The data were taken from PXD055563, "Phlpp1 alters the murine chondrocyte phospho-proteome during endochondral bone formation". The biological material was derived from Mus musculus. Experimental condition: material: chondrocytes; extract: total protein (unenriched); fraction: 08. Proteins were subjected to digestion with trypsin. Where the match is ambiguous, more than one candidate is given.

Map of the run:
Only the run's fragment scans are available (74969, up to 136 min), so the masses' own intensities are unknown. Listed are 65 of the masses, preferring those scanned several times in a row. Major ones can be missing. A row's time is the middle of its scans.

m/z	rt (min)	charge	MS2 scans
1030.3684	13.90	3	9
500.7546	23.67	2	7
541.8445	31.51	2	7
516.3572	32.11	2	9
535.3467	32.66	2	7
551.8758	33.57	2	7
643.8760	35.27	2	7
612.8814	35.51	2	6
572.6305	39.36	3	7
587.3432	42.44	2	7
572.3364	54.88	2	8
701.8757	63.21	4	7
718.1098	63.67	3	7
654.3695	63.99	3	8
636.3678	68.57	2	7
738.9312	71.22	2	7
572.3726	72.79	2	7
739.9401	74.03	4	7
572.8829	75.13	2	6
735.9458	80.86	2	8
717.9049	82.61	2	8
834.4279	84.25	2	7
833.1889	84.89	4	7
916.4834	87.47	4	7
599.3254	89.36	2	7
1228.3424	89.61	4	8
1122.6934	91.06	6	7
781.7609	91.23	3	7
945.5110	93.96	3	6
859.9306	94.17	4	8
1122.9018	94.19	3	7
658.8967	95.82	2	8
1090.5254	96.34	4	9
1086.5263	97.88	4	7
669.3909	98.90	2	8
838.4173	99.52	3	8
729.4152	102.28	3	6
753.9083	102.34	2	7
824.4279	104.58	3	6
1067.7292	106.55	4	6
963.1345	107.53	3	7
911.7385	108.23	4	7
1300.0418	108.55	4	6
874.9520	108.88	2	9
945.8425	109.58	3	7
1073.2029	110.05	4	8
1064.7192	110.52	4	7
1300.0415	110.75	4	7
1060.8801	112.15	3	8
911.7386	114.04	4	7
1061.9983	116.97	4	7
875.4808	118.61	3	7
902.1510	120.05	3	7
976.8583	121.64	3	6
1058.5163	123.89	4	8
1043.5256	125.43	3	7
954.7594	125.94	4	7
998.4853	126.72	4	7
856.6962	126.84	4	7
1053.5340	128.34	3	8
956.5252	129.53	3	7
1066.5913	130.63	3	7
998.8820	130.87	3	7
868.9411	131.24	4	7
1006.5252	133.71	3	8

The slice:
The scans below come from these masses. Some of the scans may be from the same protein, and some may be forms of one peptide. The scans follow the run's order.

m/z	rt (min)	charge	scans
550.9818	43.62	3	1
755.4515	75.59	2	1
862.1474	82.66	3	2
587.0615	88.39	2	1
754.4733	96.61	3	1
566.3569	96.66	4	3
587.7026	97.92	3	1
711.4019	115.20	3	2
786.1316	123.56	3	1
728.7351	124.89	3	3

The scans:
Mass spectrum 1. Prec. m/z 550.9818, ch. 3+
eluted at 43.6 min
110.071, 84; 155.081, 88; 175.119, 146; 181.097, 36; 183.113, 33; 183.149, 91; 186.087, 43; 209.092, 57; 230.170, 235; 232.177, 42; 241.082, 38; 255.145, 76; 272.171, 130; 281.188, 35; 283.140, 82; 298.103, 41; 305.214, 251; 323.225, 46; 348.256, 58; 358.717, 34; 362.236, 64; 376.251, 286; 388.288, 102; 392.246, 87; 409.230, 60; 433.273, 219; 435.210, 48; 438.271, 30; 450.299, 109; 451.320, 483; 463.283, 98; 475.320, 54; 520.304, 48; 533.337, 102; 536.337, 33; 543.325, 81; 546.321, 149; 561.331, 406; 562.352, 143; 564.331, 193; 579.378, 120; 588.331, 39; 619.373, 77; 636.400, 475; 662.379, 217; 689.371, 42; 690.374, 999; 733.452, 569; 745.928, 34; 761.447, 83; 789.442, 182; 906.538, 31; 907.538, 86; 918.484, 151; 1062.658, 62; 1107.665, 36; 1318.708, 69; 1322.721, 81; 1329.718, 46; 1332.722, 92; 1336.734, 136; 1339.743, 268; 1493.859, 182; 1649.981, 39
Leading candidate: [TMTpro]-AGQEVEPGQK[TMTpro], probability 99%
Matched peaks: int(PG) 155.08, int(GQ) 186.09, int(PGQ) 283.14, tag ion 305.21, a1 348.26, y4-17^2 358.72, b1 376.25, b2 433.27, y1 451.32, a3 533.34, b3-18 543.33, b3 561.33, y2-17 562.35, y2 579.38, y3-17 619.37, y3 636.40, a4 662.38, b4 690.37, y4 733.45, a5 761.45, b5 789.44, b6 918.48

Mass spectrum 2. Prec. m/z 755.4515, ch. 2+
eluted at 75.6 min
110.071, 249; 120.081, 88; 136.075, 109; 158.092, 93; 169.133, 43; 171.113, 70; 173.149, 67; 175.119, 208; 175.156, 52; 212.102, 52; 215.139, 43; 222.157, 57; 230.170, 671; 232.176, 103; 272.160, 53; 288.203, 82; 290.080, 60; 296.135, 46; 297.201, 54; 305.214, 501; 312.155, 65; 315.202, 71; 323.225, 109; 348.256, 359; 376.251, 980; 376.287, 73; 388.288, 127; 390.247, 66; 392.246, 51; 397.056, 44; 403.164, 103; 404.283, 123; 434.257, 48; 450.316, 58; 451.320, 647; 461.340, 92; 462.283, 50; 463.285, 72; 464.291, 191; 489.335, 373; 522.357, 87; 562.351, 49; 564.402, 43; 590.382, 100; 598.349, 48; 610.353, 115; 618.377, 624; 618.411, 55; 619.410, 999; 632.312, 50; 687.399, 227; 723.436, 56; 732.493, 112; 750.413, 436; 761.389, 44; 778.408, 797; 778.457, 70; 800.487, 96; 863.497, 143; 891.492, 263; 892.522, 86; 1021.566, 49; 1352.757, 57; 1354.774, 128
Leading candidate: [TMTpro]-ALEC[Carbamidomethyl]LPAK[TMTpro], probability 99%
Matched peaks: int(EC[Carbamidomethyl]) 290.08, tag ion 305.21, a1 348.26, b1 376.25, int(LEC[Carbamidomethyl]) 403.16, y1 451.32, a2 461.34, b2 489.34, y2 522.36, a3 590.38, b3 618.38, y3 619.41, y4 732.49, a4 750.41, b4 778.41, a5 863.50, b5 891.49, y5 892.52, y6 1021.57

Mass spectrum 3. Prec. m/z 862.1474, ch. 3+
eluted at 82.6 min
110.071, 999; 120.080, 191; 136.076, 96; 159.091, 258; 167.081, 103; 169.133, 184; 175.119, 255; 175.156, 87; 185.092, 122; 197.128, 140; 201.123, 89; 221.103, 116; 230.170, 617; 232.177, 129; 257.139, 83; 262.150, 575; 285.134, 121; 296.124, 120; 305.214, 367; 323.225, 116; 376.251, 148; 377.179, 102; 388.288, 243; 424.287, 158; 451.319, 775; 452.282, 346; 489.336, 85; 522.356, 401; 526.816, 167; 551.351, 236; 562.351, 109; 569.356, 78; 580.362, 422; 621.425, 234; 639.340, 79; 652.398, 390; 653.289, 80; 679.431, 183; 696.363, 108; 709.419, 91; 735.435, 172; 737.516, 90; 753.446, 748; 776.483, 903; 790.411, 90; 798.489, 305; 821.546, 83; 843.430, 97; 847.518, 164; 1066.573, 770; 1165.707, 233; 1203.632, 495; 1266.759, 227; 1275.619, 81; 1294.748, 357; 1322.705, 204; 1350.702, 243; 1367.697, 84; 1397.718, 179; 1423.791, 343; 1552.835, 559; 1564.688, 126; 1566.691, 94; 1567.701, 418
Leading candidate: [TMTpro]-FVTTPSEHFVEGQTVVAK[TMTpro], probability 99%
Matched peaks: Imm-H 110.07, Imm-F 120.08, tag ion 305.21, a1 424.29, y1 451.32, b1 452.28, y2 522.36, b2 551.35, y3 621.43, b3 652.40, b4-18 735.44, b4 753.45, y5 821.55, b7 1066.57, b8 1203.63, a9 1322.71, b9 1350.70

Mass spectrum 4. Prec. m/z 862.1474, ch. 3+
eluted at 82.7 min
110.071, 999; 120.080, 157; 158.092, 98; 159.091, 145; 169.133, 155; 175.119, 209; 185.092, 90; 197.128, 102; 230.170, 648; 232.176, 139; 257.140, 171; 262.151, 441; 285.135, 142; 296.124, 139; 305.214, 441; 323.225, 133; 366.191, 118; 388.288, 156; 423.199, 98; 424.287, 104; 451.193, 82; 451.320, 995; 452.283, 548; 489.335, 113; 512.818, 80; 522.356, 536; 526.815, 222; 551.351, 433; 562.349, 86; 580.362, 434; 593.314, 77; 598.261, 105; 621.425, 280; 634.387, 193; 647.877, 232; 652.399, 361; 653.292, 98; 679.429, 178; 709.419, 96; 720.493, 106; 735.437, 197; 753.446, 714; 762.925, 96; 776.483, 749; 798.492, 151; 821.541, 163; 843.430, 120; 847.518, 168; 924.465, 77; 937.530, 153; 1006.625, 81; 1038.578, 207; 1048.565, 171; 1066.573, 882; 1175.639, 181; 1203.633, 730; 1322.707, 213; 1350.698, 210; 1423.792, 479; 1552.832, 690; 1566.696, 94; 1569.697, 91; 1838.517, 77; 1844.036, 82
The same precursor as scan 3 and at about the same time. The peaks in common include scan 3's b4, b7, b8, b9, y1, y2, y3 and y5.
Leading candidate: [TMTpro]-FVTTPSEHFVEGQTVVAK[TMTpro], probability 99%
Matched peaks: Imm-H 110.07, Imm-F 120.08, int(PS) 185.09, int(HF-28) 257.14, int(HF) 285.14, tag ion 305.21, a1 424.29, int(PSEH) 451.19, y1 451.32, b1 452.28, y2 522.36, b2 551.35, b8-18^2 593.31, int(PSEHF) 598.26, y3 621.43, b3-18 634.39, b3 652.40, y4 720.49, b4-18 735.44, b4 753.45, y5 821.54, b14-17^2 924.47, b6 937.53, y7 1006.63, a7 1038.58, b7-18 1048.57, b7 1066.57, a8 1175.64, b8 1203.63, a9 1322.71, b9 1350.70

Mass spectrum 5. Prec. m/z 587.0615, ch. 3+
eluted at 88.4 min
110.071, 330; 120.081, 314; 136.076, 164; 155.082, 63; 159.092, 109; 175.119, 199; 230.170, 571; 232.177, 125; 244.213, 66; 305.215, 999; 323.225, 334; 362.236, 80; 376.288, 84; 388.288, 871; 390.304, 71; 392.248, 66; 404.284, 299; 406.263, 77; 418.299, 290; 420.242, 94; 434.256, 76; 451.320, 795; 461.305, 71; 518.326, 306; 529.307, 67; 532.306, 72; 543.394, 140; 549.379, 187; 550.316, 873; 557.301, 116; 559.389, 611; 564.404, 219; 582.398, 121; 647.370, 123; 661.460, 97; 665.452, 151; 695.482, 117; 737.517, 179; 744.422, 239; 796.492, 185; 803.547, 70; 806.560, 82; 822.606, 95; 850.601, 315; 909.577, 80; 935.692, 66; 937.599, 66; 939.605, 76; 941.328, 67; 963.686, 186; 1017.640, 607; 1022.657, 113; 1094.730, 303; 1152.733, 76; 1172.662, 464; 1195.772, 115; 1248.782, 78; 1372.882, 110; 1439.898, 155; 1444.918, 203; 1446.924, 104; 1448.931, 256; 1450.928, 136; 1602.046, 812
Leading candidate: [TMTpro]-K[TMTpro]LIMTLK[TMTpro], probability 99%
Matched peaks: tag ion 305.22, y1 451.32, y2 564.40, y3 665.45, b1 737.52, y4 796.49, a2 822.61, b2 850.60, y5 909.58, a3 935.69, b3 963.69, y6 1022.66, b4 1094.73, b5 1195.77

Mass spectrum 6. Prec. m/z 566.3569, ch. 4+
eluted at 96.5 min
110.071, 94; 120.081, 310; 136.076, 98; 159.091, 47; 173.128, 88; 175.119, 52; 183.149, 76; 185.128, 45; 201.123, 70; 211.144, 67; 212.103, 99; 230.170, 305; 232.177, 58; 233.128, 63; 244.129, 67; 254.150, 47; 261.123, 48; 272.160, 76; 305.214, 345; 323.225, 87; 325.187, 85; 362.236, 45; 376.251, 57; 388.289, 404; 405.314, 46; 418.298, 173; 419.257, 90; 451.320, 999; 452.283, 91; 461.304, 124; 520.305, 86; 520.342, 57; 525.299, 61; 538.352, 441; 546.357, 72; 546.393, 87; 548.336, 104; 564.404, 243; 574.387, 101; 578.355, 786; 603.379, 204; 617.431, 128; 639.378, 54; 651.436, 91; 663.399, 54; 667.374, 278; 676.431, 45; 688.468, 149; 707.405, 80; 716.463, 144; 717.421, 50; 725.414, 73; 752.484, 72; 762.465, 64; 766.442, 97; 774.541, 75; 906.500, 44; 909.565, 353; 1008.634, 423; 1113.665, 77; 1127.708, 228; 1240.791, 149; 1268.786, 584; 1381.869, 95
Leading candidate: [TMTpro]-GK[TMTpro]DVFIIQTISK[TMTpro] via the M+1 peak, probability 99%
Matched peaks: Imm-F 120.08, int(IS-28) 173.13, int(IS) 201.12, tag ion 305.21, b1 362.24, y1 451.32, y2-18 520.34, y2 538.35, int(K[TMTpro]D) 548.34, b5^2 578.36, y3 651.44, y4 752.48, b3 909.57, b4 1008.63, a6 1240.79, b6 1268.79, b7 1381.87

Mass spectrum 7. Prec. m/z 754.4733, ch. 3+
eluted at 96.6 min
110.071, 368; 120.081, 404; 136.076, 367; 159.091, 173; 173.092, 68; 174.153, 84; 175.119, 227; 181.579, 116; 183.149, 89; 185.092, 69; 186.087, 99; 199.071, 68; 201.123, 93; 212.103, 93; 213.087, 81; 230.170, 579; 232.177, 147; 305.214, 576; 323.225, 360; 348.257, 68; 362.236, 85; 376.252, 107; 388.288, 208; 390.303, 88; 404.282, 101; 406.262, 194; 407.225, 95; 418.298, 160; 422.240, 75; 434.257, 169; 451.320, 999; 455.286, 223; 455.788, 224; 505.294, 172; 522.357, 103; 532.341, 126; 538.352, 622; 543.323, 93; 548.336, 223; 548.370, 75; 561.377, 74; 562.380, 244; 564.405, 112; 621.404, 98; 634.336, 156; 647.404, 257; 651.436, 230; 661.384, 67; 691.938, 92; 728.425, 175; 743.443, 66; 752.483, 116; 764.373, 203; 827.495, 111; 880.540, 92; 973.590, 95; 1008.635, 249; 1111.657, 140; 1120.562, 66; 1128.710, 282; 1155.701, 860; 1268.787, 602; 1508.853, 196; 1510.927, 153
Leading candidate: [TMTpro]-GK[TMTpro]DVFIIQTISK[TMTpro], probability 99%
Matched peaks: Imm-F 120.08, tag ion 305.21, b1 362.24, y1 451.32, b3^2 455.29, b3^2+i 455.79, y2 538.35, int(K[TMTpro]DV) 647.40, y3 651.44, y4 752.48, y5 880.54, b4 1008.64, b5 1155.70, b6 1268.79

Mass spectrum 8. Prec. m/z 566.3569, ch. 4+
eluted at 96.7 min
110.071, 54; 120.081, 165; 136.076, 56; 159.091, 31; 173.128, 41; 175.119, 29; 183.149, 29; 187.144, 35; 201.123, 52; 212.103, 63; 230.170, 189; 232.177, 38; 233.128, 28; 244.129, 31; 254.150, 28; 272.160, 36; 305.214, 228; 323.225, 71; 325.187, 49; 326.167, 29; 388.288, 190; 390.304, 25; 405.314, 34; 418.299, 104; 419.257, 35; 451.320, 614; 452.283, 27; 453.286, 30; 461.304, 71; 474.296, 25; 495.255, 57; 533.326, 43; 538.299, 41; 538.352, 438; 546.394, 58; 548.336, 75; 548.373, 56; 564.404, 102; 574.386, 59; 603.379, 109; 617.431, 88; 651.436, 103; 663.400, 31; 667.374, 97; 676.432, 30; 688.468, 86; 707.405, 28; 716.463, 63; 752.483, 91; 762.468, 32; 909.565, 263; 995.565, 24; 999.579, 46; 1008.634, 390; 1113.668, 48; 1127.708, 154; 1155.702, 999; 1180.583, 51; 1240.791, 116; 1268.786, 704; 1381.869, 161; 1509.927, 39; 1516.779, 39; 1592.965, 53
Leading candidate: [TMTpro]-GK[TMTpro]DVFIIQTISK[TMTpro] via the M+1 peak, probability 99%
Matched peaks: Imm-F 120.08, int(IS-28) 173.13, int(IS) 201.12, tag ion 305.21, y1 451.32, y2 538.35, int(K[TMTpro]D) 548.34, y3 651.44, y4 752.48, b3 909.57, b4 1008.63, a5 1127.71, b5 1155.70, a6 1240.79, b6 1268.79, b7 1381.87, b8 1509.93, b9-18 1592.97

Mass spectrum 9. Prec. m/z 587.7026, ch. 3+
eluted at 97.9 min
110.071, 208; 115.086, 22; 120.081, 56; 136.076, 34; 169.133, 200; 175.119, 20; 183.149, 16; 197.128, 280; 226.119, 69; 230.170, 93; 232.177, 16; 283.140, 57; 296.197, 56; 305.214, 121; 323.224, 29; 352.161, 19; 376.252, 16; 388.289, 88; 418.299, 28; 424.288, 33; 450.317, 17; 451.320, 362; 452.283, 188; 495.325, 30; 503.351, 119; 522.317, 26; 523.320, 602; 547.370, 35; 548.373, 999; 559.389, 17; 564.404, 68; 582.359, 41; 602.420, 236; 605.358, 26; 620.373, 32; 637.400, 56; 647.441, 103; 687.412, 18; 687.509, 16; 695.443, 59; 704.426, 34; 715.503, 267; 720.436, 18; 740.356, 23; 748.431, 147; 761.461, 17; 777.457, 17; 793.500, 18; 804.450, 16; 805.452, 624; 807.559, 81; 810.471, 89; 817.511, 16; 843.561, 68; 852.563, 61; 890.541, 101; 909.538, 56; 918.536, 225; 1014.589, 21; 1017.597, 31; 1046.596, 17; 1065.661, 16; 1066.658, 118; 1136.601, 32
Leading candidate: [TMTpro]-VVVLHVDMLK[TMTpro], probability 99%
Matched peaks: Imm-H 110.07, tag ion 305.21, int(HVD) 352.16, y1 451.32, b2 503.35, y2 564.40, b3 602.42, a4 687.51, y3 695.44, b4 715.50, y4 810.47, b5 852.56, y5 909.54, y6 1046.60, b7 1066.66

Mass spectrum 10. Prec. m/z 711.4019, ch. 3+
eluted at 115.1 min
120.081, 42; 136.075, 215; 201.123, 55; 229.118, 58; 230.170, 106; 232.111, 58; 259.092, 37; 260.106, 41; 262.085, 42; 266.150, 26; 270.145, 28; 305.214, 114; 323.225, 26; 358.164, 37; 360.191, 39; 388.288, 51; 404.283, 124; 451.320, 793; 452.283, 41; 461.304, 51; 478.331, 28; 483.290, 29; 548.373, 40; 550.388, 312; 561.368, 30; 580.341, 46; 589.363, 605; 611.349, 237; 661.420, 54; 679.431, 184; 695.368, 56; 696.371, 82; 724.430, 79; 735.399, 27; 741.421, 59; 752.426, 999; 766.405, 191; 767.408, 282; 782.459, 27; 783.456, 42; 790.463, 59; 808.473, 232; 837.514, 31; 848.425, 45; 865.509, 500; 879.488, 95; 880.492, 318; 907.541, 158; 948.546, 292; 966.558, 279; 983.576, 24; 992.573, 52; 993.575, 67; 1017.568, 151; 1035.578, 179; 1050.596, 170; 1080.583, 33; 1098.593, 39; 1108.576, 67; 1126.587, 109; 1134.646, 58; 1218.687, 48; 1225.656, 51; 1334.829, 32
Leading candidate: [TMTpro]-VGQYLTC[Carbamidomethyl]VVEEVK[TMTpro], probability 99%
Matched peaks: Imm-Y 136.08, int(VE-28) 201.12, int(VE) 229.12, int(C[Carbamidomethyl]V-28) 232.11, int(EE) 259.09, int(C[Carbamidomethyl]V) 260.11, int(TC[Carbamidomethyl]) 262.09, tag ion 305.21, b1 404.28, y1 451.32, b2 461.30, y2 550.39, a3 561.37, b3 589.36, y3-18 661.42, y3 679.43, a4 724.43, b4-17 735.40, b4 752.43, y4-18 790.46, y4 808.47, a5 837.51, b5 865.51, y5 907.54, b6-18 948.55, b6 966.56, a7 1098.59, b7-18 1108.58, b7 1126.59, b8 1225.66

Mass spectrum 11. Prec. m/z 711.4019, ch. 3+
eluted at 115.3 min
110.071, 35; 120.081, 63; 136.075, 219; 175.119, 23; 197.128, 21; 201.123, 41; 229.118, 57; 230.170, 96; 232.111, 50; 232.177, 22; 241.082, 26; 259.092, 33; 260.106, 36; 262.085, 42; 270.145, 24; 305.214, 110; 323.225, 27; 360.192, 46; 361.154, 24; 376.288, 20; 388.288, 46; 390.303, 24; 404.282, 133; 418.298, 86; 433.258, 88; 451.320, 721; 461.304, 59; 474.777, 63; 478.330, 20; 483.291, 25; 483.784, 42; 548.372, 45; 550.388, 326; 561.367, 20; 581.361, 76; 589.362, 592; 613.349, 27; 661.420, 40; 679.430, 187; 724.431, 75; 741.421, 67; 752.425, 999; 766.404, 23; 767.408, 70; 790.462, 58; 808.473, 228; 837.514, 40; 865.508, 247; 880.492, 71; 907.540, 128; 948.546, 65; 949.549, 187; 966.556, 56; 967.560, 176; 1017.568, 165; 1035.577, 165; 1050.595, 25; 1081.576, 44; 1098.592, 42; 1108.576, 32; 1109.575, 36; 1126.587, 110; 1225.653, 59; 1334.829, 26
Same precursor as scan 10 and at about the same time. The peaks in common include scan 10's b6, b7, b8, y1, y2, y3, y4 and y5.
Leading candidate: [TMTpro]-VGQYLTC[Carbamidomethyl]VVEEVK[TMTpro], probability 99%
Matched peaks: Imm-Y 136.08, int(VE-28) 201.12, int(VE) 229.12, int(C[Carbamidomethyl]V-28) 232.11, int(EE-18) 241.08, int(EE) 259.09, int(C[Carbamidomethyl]V) 260.11, int(TC[Carbamidomethyl]) 262.09, tag ion 305.21, int(TC[Carbamidomethyl]V) 361.15, a1 376.29, b1 404.28, y1 451.32, b2 461.30, y2 550.39, a3 561.37, b3 589.36, y3-18 661.42, y3 679.43, a4 724.43, b4 752.43, y4-18 790.46, y4 808.47, a5 837.51, b5 865.51, y5 907.54, b6-18 948.55, b6 966.56, a7 1098.59, b7-18 1108.58, b7-18+i 1109.58, b7 1126.59, b8 1225.65

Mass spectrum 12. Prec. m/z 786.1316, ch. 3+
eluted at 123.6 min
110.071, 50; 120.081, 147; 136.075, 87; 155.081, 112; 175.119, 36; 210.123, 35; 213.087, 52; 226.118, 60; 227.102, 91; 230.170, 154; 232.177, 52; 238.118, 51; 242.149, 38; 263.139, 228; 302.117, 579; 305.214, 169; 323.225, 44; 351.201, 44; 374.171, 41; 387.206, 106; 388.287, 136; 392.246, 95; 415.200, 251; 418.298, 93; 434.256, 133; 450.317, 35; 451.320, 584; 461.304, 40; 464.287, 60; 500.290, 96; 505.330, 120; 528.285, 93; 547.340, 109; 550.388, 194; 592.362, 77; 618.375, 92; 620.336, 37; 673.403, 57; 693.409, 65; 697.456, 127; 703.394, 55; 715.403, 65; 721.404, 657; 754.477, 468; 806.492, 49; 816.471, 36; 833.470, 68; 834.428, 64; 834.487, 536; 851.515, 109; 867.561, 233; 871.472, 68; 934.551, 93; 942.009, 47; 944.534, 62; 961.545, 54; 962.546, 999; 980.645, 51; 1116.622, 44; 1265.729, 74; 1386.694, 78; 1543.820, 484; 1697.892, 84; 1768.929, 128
Leading candidate: [TMTpro]-SLSEIQPGM[Oxidation]LLIGFVK[TMTpro], probability 99%
Matched peaks: Imm-F 120.08, int(PG) 155.08, int(QP) 226.12, int(IQ) 242.15, int(PGM[Oxidation]) 302.12, tag ion 305.21, b1 392.25, int(PGM[Oxidation]L) 415.20, y1 451.32, b2 505.33, int(PGM[Oxidation]LL) 528.29, y2 550.39, b3 592.36, a4 693.41, y3 697.46, b4-18 703.39, b4 721.40, y4 754.48, a5 806.49, b5-18 816.47, b5 834.49, y5 867.56, a6 934.55, b6-18 944.53, b6 962.55, y6 980.65, b8 1116.62

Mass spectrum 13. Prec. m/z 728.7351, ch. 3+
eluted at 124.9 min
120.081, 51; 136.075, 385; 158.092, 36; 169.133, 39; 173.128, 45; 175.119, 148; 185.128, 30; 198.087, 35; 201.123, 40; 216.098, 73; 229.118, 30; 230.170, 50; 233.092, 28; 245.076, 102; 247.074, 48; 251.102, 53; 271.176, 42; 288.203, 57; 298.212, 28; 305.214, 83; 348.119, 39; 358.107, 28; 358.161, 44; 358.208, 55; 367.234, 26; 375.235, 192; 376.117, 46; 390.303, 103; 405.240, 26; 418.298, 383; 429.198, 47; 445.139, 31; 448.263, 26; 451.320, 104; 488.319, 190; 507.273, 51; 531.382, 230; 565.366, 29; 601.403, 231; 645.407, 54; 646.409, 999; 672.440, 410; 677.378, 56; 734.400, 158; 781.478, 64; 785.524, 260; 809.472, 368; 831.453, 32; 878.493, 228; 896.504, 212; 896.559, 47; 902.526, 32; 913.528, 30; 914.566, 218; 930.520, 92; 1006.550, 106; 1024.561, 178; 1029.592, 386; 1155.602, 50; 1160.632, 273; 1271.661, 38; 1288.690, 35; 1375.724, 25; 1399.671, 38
Leading candidate: [TMTpro]-IIDYSQMDELALLSLR, probability 99%
Matched peaks: Imm-Y 136.08, y1-17 158.09, int(LS-28) 173.13, y1 175.12, int(LA) 185.13, int(SQ-18) 198.09, int(LS) 201.12, int(SQ) 216.10, int(ID) 229.12, int(YS-18) 233.09, int(DE) 245.08, int(MD) 247.07, int(YS) 251.10, y2-17 271.18, y2 288.20, int(LAL) 298.21, tag ion 305.21, int(MDE-18) 358.11, int(DEL) 358.16, y3-17 358.21, y3 375.24, int(MDE) 376.12, a1 390.30, b1 418.30, int(DELA) 429.20, y4 488.32, b2 531.38, y5 601.40, b3 646.41, y6 672.44, a4 781.48, y7 785.52, b4 809.47, b5-18 878.49, b5 896.50, y8-18 896.56, y8 914.57, b6-18 1006.55, b6 1024.56, y9 1029.59, b7 1155.60, y10 1160.63, y11-17 1271.66, y11 1288.69, y12 1375.72, b9 1399.67

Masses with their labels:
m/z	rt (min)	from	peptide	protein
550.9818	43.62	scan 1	[TMTpro]-AGQEVEPGQK[TMTpro]	Pdcd11
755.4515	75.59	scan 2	[TMTpro]-ALEC[Carbamidomethyl]LPAK[TMTpro]	Pdcd11
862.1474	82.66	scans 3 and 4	[TMTpro]-FVTTPSEHFVEGQTVVAK[TMTpro]	Pdcd11
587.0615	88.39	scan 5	[TMTpro]-K[TMTpro]LIMTLK[TMTpro]	Pdcd11
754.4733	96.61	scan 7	[TMTpro]-GK[TMTpro]DVFIIQTISK[TMTpro]	Prpsap2
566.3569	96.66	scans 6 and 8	[TMTpro]-GK[TMTpro]DVFIIQTISK[TMTpro] via the M+1 peak	Prpsap2
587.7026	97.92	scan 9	[TMTpro]-VVVLHVDMLK[TMTpro]	Pdcd11
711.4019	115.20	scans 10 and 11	[TMTpro]-VGQYLTC[Carbamidomethyl]VVEEVK[TMTpro]	Pdcd11
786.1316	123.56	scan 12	[TMTpro]-SLSEIQPGM[Oxidation]LLIGFVK[TMTpro]	Pdcd11
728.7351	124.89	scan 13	[TMTpro]-IIDYSQMDELALLSLR	Pdcd11

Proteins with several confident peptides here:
- Scans 1, 2, 3, 4, 5, 9, 10, 11, 12 and 13: 8 peptides of Protein RRP5 homolog (Pdcd11, Q6NS46). These scans cover residues 235-247, 421-436, 516-522, 722-737, 765-782, 882-891, 894-903 and 1742-1749 of its 1862 residues.